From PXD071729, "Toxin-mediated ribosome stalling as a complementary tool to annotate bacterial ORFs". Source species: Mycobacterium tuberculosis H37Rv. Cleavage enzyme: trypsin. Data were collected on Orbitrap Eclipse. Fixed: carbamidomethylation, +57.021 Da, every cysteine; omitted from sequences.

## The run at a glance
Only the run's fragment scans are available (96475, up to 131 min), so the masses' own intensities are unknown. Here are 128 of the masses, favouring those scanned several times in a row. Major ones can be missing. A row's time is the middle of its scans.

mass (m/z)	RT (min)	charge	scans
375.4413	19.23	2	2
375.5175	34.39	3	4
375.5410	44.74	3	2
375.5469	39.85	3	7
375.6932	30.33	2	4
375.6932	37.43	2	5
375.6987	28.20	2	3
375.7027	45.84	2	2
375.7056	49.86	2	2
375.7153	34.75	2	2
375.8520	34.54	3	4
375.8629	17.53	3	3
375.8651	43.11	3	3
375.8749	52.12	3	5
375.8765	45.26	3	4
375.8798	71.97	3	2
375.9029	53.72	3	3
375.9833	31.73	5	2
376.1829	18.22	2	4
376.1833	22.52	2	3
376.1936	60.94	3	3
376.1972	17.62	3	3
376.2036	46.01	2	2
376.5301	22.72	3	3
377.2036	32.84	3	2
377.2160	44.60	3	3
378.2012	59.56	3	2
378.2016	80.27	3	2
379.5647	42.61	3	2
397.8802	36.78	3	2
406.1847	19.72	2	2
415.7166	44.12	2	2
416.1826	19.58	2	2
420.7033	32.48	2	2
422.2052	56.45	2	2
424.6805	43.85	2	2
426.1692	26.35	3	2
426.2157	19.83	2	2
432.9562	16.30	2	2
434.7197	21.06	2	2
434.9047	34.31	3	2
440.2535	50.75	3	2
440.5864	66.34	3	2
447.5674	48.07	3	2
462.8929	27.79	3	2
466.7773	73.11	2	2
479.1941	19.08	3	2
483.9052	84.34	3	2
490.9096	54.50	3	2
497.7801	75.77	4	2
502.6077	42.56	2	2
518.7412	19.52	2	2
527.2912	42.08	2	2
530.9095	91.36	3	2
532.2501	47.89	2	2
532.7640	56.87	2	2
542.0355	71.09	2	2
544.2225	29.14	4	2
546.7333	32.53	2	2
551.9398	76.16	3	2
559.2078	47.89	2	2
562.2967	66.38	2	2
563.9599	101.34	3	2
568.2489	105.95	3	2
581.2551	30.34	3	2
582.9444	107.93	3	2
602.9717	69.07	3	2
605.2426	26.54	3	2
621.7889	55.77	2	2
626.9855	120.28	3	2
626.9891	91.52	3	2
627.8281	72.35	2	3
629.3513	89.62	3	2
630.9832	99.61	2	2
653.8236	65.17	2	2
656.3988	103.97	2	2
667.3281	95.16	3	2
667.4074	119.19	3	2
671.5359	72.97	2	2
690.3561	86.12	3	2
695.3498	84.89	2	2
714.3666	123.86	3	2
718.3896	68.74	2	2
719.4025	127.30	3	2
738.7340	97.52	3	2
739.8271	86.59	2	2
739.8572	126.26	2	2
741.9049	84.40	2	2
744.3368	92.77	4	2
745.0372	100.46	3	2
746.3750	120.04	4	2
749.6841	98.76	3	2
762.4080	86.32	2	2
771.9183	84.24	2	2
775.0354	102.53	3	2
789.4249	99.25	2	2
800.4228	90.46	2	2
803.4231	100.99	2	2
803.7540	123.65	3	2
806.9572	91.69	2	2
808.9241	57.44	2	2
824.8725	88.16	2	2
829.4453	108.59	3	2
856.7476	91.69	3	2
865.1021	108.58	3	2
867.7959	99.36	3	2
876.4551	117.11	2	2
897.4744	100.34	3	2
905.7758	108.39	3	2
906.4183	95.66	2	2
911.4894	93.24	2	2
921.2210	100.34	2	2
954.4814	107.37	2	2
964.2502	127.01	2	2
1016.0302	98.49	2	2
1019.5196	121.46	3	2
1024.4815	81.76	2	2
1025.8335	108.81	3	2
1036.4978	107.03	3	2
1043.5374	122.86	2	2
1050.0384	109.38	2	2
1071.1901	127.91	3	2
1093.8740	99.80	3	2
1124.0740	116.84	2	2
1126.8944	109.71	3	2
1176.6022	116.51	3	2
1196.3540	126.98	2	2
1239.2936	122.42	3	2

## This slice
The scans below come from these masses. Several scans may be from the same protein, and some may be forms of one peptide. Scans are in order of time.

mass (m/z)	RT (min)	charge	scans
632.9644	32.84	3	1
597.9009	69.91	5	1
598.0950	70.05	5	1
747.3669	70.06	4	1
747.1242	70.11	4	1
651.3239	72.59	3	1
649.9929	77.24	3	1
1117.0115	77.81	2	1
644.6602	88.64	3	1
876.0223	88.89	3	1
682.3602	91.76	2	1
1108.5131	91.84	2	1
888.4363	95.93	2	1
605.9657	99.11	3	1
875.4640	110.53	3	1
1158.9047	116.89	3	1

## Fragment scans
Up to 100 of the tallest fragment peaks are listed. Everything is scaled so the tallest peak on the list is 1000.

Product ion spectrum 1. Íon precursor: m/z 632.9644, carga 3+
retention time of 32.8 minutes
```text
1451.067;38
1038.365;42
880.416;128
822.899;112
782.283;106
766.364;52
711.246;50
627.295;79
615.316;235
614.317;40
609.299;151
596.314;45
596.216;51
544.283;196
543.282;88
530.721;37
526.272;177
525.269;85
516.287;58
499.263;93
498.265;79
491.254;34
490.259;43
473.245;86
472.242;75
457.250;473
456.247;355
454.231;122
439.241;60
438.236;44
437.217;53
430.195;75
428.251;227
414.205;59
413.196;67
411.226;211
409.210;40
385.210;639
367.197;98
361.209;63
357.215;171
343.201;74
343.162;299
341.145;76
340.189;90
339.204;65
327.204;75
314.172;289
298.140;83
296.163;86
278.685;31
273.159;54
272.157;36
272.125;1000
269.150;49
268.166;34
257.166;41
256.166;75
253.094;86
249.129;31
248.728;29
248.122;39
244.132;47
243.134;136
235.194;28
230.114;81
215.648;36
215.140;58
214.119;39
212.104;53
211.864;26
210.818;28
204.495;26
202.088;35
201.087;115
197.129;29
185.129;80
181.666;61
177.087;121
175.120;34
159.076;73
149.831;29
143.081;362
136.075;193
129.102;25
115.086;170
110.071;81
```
Annotated peaks: 456.247 (y8-H2O²⁺) | 609.299 (y11²⁺) | 880.416 (y16²⁺) | 822.899 (y15²⁺) | 253.094 (b2) | 110.071 (H immonium) | 627.295 (parent-NH3³⁺) | 273.159 (y4²⁺) | 437.217 (b4) | 766.364 (y14²⁺) | 215.648 (y3²⁺) | 175.120 (y1)
Best candidate: HDLAQN[Deamidated]SNSASEPDRVR
Probability correct: 65%
Also possible: HDLAQ[Deamidated]NSNSASEPDRVR [10%]
Same sequence; the site is what is uncertain.

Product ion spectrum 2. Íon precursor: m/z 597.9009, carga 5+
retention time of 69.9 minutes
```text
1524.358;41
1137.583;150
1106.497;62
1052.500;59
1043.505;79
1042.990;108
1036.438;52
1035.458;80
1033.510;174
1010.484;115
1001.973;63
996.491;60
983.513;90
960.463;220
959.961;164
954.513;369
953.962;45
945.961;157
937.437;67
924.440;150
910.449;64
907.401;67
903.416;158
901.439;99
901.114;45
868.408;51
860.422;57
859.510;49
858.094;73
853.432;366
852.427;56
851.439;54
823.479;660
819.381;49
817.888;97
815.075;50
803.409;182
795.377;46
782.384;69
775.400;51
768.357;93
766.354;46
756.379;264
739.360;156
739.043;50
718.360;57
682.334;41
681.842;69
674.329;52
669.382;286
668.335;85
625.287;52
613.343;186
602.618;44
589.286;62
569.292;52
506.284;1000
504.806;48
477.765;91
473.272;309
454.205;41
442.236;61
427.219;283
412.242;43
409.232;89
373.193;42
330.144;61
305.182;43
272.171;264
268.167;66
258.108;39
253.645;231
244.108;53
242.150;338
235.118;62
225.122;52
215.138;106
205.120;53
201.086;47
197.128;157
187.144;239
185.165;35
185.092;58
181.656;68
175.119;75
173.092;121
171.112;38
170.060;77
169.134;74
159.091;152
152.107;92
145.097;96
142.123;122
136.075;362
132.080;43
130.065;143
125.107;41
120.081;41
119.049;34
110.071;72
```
Annotated peaks: 506.284 (y4) | 853.432 (y7) | 136.075 (Y immonium) | 427.219 (y7²⁺) | 272.171 (y2) | 756.379 (y6) | 187.144 (a2) | 253.645 (y4²⁺) | 197.128 (b2-H2O) | 739.360 (y6-NH3) | 1137.583 (y11) | 924.440 (y25³⁺) | 1010.484 (b19²⁺) | 215.138 (b2) | 409.232 (y3) | 175.119 (y1) | 110.071 (H immonium) | 268.167 (b3-H2O) | 1001.973 (b19-NH3²⁺) | 205.120 (y3²⁺) | 569.292 (y11²⁺) | 739.043 (y20³⁺) | 815.075 (y22³⁺) | 120.081 (F immonium)
Best candidate: LTAEQLDGFRQEHSHVGGGLPSYPHPR
Probability correct: 90%

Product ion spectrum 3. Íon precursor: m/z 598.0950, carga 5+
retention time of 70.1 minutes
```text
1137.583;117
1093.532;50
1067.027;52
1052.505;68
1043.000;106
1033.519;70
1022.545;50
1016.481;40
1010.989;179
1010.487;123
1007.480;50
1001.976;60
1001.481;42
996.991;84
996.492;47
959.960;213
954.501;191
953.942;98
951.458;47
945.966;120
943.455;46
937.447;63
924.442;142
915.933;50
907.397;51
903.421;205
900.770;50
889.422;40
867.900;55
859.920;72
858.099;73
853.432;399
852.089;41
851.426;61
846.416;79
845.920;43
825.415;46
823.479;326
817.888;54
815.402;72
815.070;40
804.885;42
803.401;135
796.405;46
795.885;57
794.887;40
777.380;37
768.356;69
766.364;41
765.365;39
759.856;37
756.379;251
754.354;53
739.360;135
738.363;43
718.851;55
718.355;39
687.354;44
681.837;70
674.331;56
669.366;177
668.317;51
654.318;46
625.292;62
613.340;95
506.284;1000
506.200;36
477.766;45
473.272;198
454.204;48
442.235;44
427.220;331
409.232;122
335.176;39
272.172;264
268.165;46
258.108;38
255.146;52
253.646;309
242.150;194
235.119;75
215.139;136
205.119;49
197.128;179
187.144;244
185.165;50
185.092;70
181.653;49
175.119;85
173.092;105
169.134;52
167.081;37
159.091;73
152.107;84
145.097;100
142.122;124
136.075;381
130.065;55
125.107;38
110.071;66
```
Annotated peaks: 506.284 (y4) | 853.432 (y7) | 136.075 (Y immonium) | 427.220 (y7²⁺) | 253.646 (y4²⁺) | 272.172 (y2) | 756.379 (y6) | 187.144 (a2) | 242.150 (internal-QL) | 1010.989 (b19²⁺ iso1) | 197.128 (b2-H2O) | 924.442 (y25³⁺) | 215.139 (b2) | 739.360 (y6-NH3) | 1010.487 (b19²⁺) | 409.232 (y3) | 1137.583 (y11) | 173.092 (internal-TA) | 145.097 (internal-TA-CO) | 175.119 (y1) | 996.991 (y18-H2O²⁺) | 235.119 (internal-PH) | 815.402 (y22³⁺ iso1) | 185.092 (internal-PS) | 110.071 (H immonium) | 1001.976 (b19-NH3²⁺) | 754.354 (b7-NH3) | 1067.027 (b20²⁺) | 255.146 (y2-NH3) | 900.770 (y24³⁺) | 205.119 (y3²⁺) | 268.165 (b3-H2O) | 687.354 (y13²⁺) | 738.363 (y6-H2O) | 1001.481 (b19-H2O²⁺) | 815.070 (y22³⁺) | 335.176 (y5²⁺) | 258.108 (internal-EQ) | 167.081 (internal-PS-H2O) | 777.380 (y21³⁺)
Best candidate: LTAEQLDGFRQEHSHVGGGLPSYPHPR isolated at M+1
Probability correct: 50%
Also possible: LTAEQ[Deamidated]LDGFRQEHSHVGGGLPSYPHPR [15%]; LTAEQLDGFRQ[Deamidated]EHSHVGGGLPSYPHPR [15%]

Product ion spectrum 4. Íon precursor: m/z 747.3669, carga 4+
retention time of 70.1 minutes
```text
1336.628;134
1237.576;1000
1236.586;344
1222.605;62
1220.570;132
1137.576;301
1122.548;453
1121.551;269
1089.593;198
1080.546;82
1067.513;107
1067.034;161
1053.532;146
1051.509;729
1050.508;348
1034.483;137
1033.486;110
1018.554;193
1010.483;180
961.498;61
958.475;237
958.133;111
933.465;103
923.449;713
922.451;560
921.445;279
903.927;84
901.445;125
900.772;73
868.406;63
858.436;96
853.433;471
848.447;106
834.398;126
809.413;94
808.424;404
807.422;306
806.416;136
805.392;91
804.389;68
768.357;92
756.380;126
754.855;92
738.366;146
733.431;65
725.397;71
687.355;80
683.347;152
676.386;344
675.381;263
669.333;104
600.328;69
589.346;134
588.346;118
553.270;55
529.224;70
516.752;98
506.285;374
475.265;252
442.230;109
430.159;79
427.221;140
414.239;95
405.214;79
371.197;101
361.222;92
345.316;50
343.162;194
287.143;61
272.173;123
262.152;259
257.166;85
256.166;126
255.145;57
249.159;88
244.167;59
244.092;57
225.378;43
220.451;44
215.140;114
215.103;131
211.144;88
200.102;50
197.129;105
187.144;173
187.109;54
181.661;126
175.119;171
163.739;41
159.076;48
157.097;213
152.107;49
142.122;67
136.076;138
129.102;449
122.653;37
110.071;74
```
Annotated peaks: 853.433 (y7) | 506.285 (y4) | 1137.576 (y11) | 958.475 (y26³⁺ iso1) | 1010.483 (b19²⁺) | 187.144 (a2) | 175.119 (y1) | 1067.034 (b20²⁺) | 738.366 (y6-H2O) | 427.221 (y7²⁺) | 136.076 (Y immonium) | 756.380 (y6) | 272.173 (y2) | 215.140 (b2) | 958.133 (y26³⁺) | 442.230 (internal-AEQL) | 197.129 (b2-H2O) | 754.855 (b13-NH3²⁺) | 1080.546 (y10) | 687.355 (y13²⁺) | 110.071 (H immonium) | 900.772 (y24³⁺) | 255.145 (y2-NH3)
Best candidate: LTAEQLDGFRQEHSHVGGGLPSYPHPR isolated at M+1
Probability correct: 40%
Also possible: LTAEQLDGFRQ[Deamidated]EHSHVGGGLPSYPHPR [25%]; LTAEQ[Deamidated]LDGFRQEHSHVGGGLPSYPHPR [15%]

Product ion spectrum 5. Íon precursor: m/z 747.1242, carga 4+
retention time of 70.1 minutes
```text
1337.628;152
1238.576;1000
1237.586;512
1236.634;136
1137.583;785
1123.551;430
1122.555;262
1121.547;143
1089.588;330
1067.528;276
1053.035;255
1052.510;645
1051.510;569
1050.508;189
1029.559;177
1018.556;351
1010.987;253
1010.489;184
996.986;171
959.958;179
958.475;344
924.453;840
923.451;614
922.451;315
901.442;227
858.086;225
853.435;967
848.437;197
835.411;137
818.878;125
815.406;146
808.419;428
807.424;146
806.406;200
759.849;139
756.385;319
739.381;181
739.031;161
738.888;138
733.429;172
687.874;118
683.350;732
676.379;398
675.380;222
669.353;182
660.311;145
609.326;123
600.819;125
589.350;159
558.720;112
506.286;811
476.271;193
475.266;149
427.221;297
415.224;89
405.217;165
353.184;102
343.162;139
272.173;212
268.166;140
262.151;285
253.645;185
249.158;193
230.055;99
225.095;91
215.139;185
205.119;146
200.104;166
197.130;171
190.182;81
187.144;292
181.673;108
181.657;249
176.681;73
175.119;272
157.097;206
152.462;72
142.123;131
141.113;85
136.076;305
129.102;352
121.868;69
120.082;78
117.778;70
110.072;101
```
Same neutral mass as scan 2, at another charge and at about the same time. The peaks in common include scan 2's y4, y4²⁺, y6, y7, y7²⁺, y11, y20³⁺ and y25³⁺.
Annotated peaks: 853.435 (y7) | 924.453 (y25³⁺) | 506.286 (y4) | 1137.583 (y11) | 756.385 (y6) | 136.076 (Y immonium) | 427.221 (y7²⁺) | 187.144 (a2) | 175.119 (y1) | 1010.987 (b19²⁺ iso1) | 272.173 (y2) | 215.139 (b2) | 253.645 (y4²⁺) | 1010.489 (b19²⁺) | 669.353 (y5) | 197.130 (b2-H2O) | 739.031 (y20³⁺) | 205.119 (y3²⁺) | 268.166 (b3-H2O) | 835.411 (y7-H2O) | 1236.634 (y12) | 110.072 (H immonium) | 415.224 (b4) | 120.082 (F immonium)
Best candidate: LTAEQLDGFRQEHSHVGGGLPSYPHPR
Probability correct: 99%

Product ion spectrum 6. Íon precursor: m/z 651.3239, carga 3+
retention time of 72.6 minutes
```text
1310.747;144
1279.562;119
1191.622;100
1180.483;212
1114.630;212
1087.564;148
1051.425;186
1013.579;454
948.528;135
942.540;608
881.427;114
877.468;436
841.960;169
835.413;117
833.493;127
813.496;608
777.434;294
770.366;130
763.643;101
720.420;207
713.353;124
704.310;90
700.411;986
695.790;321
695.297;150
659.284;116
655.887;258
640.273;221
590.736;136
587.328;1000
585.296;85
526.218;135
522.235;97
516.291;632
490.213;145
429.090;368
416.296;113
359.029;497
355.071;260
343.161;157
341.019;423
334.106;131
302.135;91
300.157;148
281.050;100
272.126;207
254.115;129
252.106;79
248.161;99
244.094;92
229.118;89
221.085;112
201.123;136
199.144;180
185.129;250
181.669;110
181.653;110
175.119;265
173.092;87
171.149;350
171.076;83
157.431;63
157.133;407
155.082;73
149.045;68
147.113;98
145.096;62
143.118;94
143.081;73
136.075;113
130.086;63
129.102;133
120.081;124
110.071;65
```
Annotated peaks: 157.133 (a2) | 175.119 (y1) | 185.129 (b2) | 720.420 (y5) | 948.528 (y7) | 770.366 (y12²⁺) | 833.493 (y6) | 713.353 (y11²⁺) | 416.296 (y3) | 1191.622 (y9)
Best candidate: ALVENM[Oxidation]SDQDIW[Trp->Kynurenin]NLKR
Probability correct: 40%

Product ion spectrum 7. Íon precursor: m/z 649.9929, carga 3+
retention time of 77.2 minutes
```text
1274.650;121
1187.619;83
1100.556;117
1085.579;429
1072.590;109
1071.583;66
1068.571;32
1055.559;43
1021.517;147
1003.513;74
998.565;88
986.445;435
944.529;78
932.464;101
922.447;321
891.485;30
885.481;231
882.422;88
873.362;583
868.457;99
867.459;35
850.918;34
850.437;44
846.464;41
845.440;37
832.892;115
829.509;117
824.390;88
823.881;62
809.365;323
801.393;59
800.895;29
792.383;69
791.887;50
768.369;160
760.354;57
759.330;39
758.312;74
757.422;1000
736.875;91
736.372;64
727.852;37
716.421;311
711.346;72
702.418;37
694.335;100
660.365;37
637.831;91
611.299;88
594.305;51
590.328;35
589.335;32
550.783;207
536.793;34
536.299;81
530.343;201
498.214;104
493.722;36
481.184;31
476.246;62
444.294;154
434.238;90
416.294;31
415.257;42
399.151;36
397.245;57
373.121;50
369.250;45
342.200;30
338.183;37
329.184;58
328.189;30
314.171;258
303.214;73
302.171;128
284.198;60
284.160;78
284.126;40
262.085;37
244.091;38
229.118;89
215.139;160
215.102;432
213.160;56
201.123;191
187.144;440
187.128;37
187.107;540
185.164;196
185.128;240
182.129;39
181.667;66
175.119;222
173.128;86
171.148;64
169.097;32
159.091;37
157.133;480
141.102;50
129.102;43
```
Annotated peaks: 157.133 (a2) | 716.421 (y5) | 185.128 (b2) | 175.119 (y1) | 530.343 (y4) | 768.369 (y12²⁺) | 1274.650 (y10) | 829.509 (y6) | 832.892 (y13²⁺) | 1072.590 (y8) | 736.875 (y12-CH4SO²⁺ iso1) | 637.831 (y10²⁺) | 882.422 (y14²⁺) | 824.390 (y13-H2O²⁺ iso1) | 1187.619 (y9) | 944.529 (y7) | 303.214 (y2) | 711.346 (y11²⁺) | 736.372 (y12-CH4SO²⁺) | 823.881 (y13-H2O²⁺) | 284.198 (b3) | 594.305 (y9²⁺) | 1055.559 (y8-NH3) | 415.257 (y6²⁺) | 159.091 (W immonium) | 536.793 (y8²⁺) | 416.294 (y3) | 342.200 (internal-LVE) | 800.895 (y13-CH4SO²⁺)
Best candidate: ALVENM[Oxidation]SDQDIWNLKR
Probability correct: 99%
Looks chimeric with: DVVIDM[Oxidation]LCYR, charge 2, m/z 650.31; its peaks: 215.102 (b2) | 314.171 (b3) | 338.183 (y2) | 498.214 (y3) | 611.299 (y4) | 873.362 (y6) | 986.445 (y7)

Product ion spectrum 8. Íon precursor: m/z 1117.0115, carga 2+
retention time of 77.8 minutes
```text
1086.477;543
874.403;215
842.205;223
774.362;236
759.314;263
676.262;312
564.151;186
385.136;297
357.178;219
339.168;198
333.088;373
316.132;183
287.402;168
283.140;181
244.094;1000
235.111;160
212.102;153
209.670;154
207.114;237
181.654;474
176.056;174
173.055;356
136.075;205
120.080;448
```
Annotated peaks: 244.094 (b3) | 1086.477 (y9) | 173.055 (b2) | 676.262 (internal-PDGDYQ) | 385.136 (internal-PDGD) | 357.178 (b4) | 874.403 (y7) | 136.075 (Y immonium) | 339.168 (b4-H2O)
Best candidate: DGALVNLM[Oxidation]NTTPDGDYQTYK isolated at M+1
Probability correct: 90%

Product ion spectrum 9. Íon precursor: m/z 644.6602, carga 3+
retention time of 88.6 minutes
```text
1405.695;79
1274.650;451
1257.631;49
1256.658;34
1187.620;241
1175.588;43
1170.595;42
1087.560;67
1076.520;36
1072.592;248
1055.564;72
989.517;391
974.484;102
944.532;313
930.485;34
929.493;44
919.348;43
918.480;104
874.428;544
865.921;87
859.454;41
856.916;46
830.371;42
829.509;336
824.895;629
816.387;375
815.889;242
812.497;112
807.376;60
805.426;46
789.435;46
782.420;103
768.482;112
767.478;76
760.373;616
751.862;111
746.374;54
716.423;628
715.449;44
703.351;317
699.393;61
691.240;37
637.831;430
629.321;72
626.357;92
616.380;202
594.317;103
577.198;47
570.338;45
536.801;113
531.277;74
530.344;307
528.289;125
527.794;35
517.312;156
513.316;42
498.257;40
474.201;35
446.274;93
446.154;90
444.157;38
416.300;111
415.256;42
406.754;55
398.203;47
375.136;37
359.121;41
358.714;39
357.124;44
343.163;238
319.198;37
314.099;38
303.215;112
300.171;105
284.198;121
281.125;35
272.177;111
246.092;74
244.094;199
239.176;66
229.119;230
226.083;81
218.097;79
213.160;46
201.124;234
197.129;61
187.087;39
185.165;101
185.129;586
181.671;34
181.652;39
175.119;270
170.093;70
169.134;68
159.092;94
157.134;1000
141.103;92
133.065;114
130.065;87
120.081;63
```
Against scan 7, the neutral mass is about 16.00 Da lighter. Shared peaks include that scan's y6²⁺, y7, y8, y8²⁺, y9, y9²⁺, y10 and y10²⁺. Shifted by that mass, divided by the ion's charge: that scan's y11²⁺ to 703.351, y12²⁺ to 760.373, y13²⁺ to 824.895, y14²⁺ to 874.428.
Annotated peaks: 157.134 (a2) | 824.895 (y13²⁺) | 716.423 (y5) | 760.373 (y12²⁺) | 185.129 (b2) | 874.428 (y14²⁺) | 1274.650 (y10) | 637.831 (y10²⁺) | 816.387 (y13-NH3²⁺) | 829.509 (y6) | 703.351 (y11²⁺) | 944.532 (y7) | 530.344 (y4) | 175.119 (y1) | 1072.592 (y8) | 815.889 (y13-H2O²⁺) | 1187.620 (y9) | 343.163 (internal-VEN) | 201.124 (internal-VE-CO) | 229.119 (internal-VE) | 244.094 (internal-EN) | 528.289 (y8-NH3²⁺) | 284.198 (b3) | 536.801 (y8²⁺) | 303.215 (y2) | 272.177 (internal-IW-CO) | 416.300 (y3) | 751.862 (y12-NH3²⁺) | 300.171 (internal-IW) | 594.317 (y9²⁺) | 185.165 (internal-LV-CO) | 159.092 (W immonium) | 446.154 (internal-SDQD) | 865.921 (y14-NH3²⁺) | 226.083 (internal-EN-H2O) | 1405.695 (y11) | 218.097 (internal-NM-CO) | 246.092 (internal-NM) | 629.321 (y10-NH3²⁺) | 1055.564 (y8-NH3) | 699.393 (y5-NH3) | 1257.631 (y10-NH3) | 213.160 (internal-LV) | 357.124 (internal-ENM-H2O) | 513.316 (y4-NH3) | 415.256 (y6²⁺) | 1170.595 (y9-NH3) | 359.121 (internal-DQD) | 358.714 (y5²⁺) | 375.136 (internal-ENM) | 527.794 (y8-H2O²⁺) | 474.201 (internal-VENM)
Best candidate: ALVENMSDQDIWNLKR
Probability correct: 99%

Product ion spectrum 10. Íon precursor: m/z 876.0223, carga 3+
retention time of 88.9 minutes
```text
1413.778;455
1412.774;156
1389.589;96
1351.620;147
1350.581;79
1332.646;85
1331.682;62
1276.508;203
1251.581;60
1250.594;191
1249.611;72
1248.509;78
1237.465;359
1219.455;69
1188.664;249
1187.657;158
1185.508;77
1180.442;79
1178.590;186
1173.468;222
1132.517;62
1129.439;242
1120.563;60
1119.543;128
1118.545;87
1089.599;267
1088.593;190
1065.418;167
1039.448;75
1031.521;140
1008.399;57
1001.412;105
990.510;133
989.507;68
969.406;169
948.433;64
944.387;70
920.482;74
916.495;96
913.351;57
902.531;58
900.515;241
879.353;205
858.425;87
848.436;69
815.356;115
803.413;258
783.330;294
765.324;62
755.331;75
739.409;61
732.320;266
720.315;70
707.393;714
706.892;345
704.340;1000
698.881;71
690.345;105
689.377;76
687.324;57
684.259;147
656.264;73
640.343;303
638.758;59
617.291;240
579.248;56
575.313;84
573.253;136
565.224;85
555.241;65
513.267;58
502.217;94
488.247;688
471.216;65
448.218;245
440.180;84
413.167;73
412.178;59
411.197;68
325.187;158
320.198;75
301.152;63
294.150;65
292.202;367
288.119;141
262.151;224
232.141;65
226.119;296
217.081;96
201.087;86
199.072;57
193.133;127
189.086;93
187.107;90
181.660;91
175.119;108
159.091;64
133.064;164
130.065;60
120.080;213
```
Annotated peaks: 488.247 (y4) | 1237.465 (y11) | 783.330 (b7) | 732.320 (y6) | 1129.439 (b9) | 617.291 (y5) | 262.151 (y2) | 1173.468 (y11-CH4SO) | 120.080 (F immonium) | 879.353 (y7) | 1276.508 (b10) | 969.406 (b8) | 1065.418 (y9) | 684.259 (b6) | 815.356 (y7-CH4SO) | 175.119 (y1) | 1001.412 (y9-CH4SO) | 217.081 (b2) | 1389.589 (b11) | 189.086 (a2) | 565.224 (b9²⁺) | 440.180 (y7²⁺) | 1180.442 (y10) | 1248.509 (a10) | 755.331 (a7) | 656.264 (a6) | 1219.455 (y11-H2O) | 471.216 (y4-NH3) | 159.091 (W immonium) | 765.324 (b7-H2O) | 638.758 (b10²⁺) | 199.072 (b2-H2O) | 1008.399 (y8)
Best candidate: DTSDQHVWCFLGDGEM[Oxidation]DEPESR
Probability correct: 99%
Looks chimeric with: DVSEAAFDLVPNQAM[Oxidation]K, charge 2, m/z 875.92; its peaks: 294.150 (y2) | 502.217 (b5) | 573.253 (b6) | 704.340 (y6) | 803.413 (y7) | 916.495 (y8) | 948.433 (b9) | 1031.521 (y9) | 1178.590 (y10)

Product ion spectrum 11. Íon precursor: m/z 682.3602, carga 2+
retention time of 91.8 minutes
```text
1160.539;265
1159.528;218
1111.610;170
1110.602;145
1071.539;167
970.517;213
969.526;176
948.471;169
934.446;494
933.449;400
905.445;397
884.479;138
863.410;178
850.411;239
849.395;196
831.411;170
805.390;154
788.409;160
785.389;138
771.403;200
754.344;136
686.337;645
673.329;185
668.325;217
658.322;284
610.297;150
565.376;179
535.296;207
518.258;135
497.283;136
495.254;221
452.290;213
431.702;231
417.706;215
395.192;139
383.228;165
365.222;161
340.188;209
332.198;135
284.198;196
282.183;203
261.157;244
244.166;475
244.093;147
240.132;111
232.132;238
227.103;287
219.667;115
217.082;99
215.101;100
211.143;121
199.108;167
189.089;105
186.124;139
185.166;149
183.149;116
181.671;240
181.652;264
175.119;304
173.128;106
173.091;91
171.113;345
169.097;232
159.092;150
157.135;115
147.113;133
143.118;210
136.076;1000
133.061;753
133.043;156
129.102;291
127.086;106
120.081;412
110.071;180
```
Annotated peaks: 136.076 (Y immonium) | 133.061 (y1) | 171.113 (b2) | 232.132 (y2) | 452.290 (b5) | 143.118 (a2) | 282.183 (internal-AIP) | 284.198 (b3) | 565.376 (b6) | 969.526 (b10) | 383.228 (internal-PALT) | 395.192 (y3) | 215.101 (y2-NH3)
Best candidate: VAIPALTSTDYVN
Probability correct: 99%

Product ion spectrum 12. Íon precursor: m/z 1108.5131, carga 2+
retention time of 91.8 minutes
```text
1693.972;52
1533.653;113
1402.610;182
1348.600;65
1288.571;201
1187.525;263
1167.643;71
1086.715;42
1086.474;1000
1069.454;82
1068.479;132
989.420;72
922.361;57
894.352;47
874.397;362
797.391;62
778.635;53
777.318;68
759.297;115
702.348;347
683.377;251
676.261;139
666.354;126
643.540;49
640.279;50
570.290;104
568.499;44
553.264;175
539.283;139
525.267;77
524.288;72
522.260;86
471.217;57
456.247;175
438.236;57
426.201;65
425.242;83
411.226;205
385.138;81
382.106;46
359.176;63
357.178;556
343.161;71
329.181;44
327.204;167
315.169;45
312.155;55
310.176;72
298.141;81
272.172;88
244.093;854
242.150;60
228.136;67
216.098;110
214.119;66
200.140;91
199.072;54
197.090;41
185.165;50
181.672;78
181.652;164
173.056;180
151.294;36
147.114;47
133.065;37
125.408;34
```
Annotated peaks: 1086.474 (y9) | 244.093 (b3) | 357.178 (b4) | 874.397 (y7) | 702.348 (y5) | 1187.525 (y10) | 683.377 (b7) | 411.226 (y3) | 1288.571 (y11) | 1402.610 (y12) | 173.056 (b2) | 456.247 (b5) | 553.264 (b6-NH3) | 327.204 (internal-LVN) | 676.261 (internal-PDGDYQ) | 539.283 (y4) | 666.354 (b7-NH3) | 1533.653 (y13) | 216.098 (a3) | 570.290 (b6) | 200.140 (internal-NL-CO) | 522.260 (y4-NH3) | 1069.454 (y9-NH3) | 385.138 (internal-PDGD) | 310.176 (y2) | 989.420 (y8) | 228.136 (internal-NL) | 214.119 (internal-VN) | 359.176 (internal-NLM) | 797.391 (b8-NH3) | 242.150 (internal-GAL) | 438.236 (b5-H2O) | 147.114 (y1) | 329.181 (a4)
Best candidate: DGALVNLMNTTPDGDYQTYK
Probability correct: 99%

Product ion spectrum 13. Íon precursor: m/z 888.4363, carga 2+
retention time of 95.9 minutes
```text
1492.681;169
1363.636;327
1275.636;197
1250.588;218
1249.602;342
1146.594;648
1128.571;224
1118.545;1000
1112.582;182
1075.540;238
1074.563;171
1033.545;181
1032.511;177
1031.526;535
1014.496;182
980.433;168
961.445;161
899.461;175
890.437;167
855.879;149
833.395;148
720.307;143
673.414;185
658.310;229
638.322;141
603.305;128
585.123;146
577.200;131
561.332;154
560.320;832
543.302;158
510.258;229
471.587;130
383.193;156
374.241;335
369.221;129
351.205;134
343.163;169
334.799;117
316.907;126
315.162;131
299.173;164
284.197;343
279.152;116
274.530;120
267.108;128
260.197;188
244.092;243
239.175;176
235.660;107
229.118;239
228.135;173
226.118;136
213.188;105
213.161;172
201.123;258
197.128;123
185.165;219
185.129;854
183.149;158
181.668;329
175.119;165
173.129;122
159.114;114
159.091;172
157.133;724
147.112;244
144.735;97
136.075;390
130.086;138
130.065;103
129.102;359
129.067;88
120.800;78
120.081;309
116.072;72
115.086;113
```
Against scan 9, the neutral mass is about 156.10 Da lighter. Shared peaks include that scan's b2 and b3. Shifted by that mass: scan 9's y2 to 147.112 (y1 here), y3 to 260.197 (y2 here), y4 to 374.241 (y3 here), y5 to 560.320 (y4 here), y6 to 673.414 (y5 here).
Annotated peaks: 1118.545 (y9) | 185.129 (b2) | 560.320 (y4) | 157.133 (a2) | 1031.526 (y8) | 129.102 (y1-H2O) | 284.197 (b3) | 1249.602 (y10) | 374.241 (y3) | 1363.636 (y11) | 201.123 (internal-VE-CO) | 147.112 (y1) | 244.092 (internal-EN) | 229.118 (internal-VE) | 510.258 (b5-NH3) | 185.165 (internal-LV-CO) | 260.197 (y2) | 673.414 (y5) | 1014.496 (y8-NH3) | 899.461 (y7-NH3) | 228.135 (internal-NL) | 159.091 (W immonium) | 213.161 (internal-LV) | 1492.681 (y12) | 343.163 (internal-VEN) | 543.302 (y4-NH3) | 130.086 (y1-NH3)
Best candidate: ALVENMSDQDIWNLK
Probability correct: 99%

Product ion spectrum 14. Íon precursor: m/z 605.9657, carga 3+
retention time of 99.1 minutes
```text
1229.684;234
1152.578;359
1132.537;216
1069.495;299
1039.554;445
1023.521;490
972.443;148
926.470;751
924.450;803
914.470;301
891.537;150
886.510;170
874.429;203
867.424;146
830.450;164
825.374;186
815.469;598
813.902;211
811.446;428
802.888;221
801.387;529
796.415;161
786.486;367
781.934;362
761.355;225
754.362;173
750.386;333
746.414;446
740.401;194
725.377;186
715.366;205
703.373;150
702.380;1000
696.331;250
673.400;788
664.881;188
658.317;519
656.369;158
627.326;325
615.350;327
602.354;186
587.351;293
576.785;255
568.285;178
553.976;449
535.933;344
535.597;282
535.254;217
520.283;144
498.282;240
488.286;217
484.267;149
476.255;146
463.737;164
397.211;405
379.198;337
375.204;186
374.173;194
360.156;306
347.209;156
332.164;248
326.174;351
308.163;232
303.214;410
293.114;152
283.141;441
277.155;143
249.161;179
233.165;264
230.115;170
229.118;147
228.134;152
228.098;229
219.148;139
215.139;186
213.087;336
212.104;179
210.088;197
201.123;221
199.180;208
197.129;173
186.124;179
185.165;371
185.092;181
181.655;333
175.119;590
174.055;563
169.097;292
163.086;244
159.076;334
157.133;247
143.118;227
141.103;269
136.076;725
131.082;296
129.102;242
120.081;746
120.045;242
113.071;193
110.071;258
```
Annotated peaks: 924.450 (y7) | 120.081 (F immonium) | 136.076 (Y immonium) | 175.119 (y1) | 658.317 (y10²⁺) | 1023.521 (y8) | 1152.578 (y9) | 159.076 (b2) | 750.386 (y12²⁺) | 131.082 (a2) | 110.071 (H immonium) | 576.785 (y9²⁺) | 228.098 (b3-H2O) | 874.429 (b9-H2O) | 212.104 (internal-SAA-H2O) | 230.115 (internal-SAA) | 867.424 (y6)
Best candidate: ASSAALYEVGFNHFFR
Probability correct: 99%

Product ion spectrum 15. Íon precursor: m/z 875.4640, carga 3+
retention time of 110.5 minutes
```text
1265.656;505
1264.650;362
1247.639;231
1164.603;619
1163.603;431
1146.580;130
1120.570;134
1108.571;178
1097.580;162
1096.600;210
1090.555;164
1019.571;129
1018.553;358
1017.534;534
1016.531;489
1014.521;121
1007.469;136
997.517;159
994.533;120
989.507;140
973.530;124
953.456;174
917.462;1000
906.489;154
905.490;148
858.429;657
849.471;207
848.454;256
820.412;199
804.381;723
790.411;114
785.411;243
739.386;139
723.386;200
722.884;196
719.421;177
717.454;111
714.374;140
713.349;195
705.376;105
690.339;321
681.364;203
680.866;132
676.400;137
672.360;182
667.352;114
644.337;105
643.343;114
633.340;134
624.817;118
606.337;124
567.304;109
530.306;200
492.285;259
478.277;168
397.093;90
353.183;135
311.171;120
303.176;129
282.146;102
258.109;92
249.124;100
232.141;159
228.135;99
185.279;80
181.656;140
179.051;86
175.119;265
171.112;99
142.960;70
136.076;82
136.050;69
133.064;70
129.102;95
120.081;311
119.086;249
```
Annotated peaks: 917.462 (y7) | 804.381 (y6) | 1164.603 (y9 iso1) | 1017.534 (y8 iso1) | 1265.656 (y10 iso1) | 1016.531 (y8) | 1163.603 (y9) | 1264.650 (y10) | 690.339 (y5) | 120.081 (F immonium) | 175.119 (y1) | 1247.639 (b13) | 681.364 (b14²⁺ iso1) | 530.306 (y4) | 719.421 (b8) | 478.277 (b5) | 906.489 (b10 iso1) | 905.490 (b10) | 680.866 (b14²⁺) | 1146.580 (y9-NH3) | 303.176 (y2) | 606.337 (b7) | 567.304 (b12²⁺) | 249.124 (internal-TF) | 171.112 (b2) | 228.135 (internal-NL)
Best candidate: GLAHVGALEGLDNLTFVINCNLQR
Probability correct: 99%

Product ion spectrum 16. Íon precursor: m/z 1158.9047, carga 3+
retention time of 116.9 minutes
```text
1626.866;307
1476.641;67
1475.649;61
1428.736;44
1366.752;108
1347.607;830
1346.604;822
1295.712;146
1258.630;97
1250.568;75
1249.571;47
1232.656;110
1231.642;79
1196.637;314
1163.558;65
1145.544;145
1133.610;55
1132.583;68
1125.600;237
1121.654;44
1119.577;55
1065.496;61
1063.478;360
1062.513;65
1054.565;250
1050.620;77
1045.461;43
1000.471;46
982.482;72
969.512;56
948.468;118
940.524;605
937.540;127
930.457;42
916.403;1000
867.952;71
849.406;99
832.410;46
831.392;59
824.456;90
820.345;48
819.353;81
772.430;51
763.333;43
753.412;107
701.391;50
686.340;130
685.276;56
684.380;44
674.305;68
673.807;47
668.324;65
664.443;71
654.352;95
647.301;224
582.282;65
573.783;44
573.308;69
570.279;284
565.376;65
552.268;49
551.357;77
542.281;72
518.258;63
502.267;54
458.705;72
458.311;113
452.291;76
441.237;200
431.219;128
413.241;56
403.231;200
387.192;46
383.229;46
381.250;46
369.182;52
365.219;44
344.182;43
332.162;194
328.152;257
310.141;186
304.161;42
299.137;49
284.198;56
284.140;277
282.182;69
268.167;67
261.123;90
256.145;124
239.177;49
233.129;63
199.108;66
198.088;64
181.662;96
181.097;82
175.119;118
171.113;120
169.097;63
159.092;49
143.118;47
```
Against scan 11, this peptide measures about 2110.99 Da heavier. Shared peaks include that scan's b2, b3, b5 and b6.
Annotated peaks: 916.403 (y8) | 1347.607 (y11 iso1) | 1346.604 (y11) | 1063.478 (y9) | 570.279 (internal-PTELE) | 328.152 (internal-PTE) | 647.301 (y5) | 441.237 (internal-IPTE) | 403.231 (y3) | 310.141 (internal-PTE-H2O) | 171.113 (b2) | 175.119 (y1) | 819.353 (y7) | 452.291 (b5) | 458.705 (y8²⁺) | 282.182 (internal-AIP) | 674.305 (y11²⁺ iso1) | 1132.583 (b11) | 1476.641 (y12 iso1) | 565.376 (b6) | 1163.558 (y20-NH3²⁺) | 518.258 (y4) | 1065.496 (y18²⁺) | 1475.649 (y12) | 413.241 (internal-TIPT) | 284.198 (b3) | 159.092 (W immonium) | 143.118 (a2) | 673.807 (y11²⁺) | 383.229 (internal-PALT) | 381.250 (b4) | 1428.736 (b14-H2O) | 344.182 (internal-TEL) | 1045.461 (y9-H2O) | 304.161 (y2)
Best candidate: VAIPALTSTDYVNTIPTELEPWFPGDEDVER
Probability correct: 99%

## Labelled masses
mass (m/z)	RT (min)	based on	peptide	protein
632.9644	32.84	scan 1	HDLAQN[Deamidated]SNSASEPDRVR (uncertain)	aceE, if the peptide is right
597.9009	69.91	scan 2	LTAEQLDGFRQEHSHVGGGLPSYPHPR	aceE
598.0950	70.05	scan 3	LTAEQLDGFRQEHSHVGGGLPSYPHPR isolated at M+1 (modification uncertain)	aceE
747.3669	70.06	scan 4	LTAEQLDGFRQEHSHVGGGLPSYPHPR isolated at M+1 (modification uncertain)	aceE
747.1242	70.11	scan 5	LTAEQLDGFRQEHSHVGGGLPSYPHPR	aceE
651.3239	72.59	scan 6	ALVENM[Oxidation]SDQDIW[Trp->Kynurenin]NLKR (only a guess)	aceE, if the peptide is right
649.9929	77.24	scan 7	ALVENM[Oxidation]SDQDIWNLKR	aceE
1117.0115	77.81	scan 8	DGALVNLM[Oxidation]NTTPDGDYQTYK isolated at M+1	aceE
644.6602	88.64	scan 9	ALVENMSDQDIWNLKR	aceE
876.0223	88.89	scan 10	DTSDQHVWCFLGDGEM[Oxidation]DEPESR	aceE
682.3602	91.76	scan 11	VAIPALTSTDYVN	aceE
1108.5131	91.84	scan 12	DGALVNLMNTTPDGDYQTYK	aceE
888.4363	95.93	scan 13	ALVENMSDQDIWNLK	aceE
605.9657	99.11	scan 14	ASSAALYEVGFNHFFR	aceE
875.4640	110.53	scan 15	GLAHVGALEGLDNLTFVINCNLQR	aceE
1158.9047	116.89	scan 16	VAIPALTSTDYVNTIPTELEPWFPGDEDVER	aceE

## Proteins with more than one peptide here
- Scans 2, 3, 4, 5, 7, 8, 9, 10, 11, 12, 13, 14, 15 and 16: 9 peptides of Pyruvate dehydrogenase E1 component (aceE, P9WIS9). These scans cover residues 77-107, 139-154, 185-211, 248-293, 337-356 and 376-391 of its 930 residues. Scans 1 and 6 may belong here too.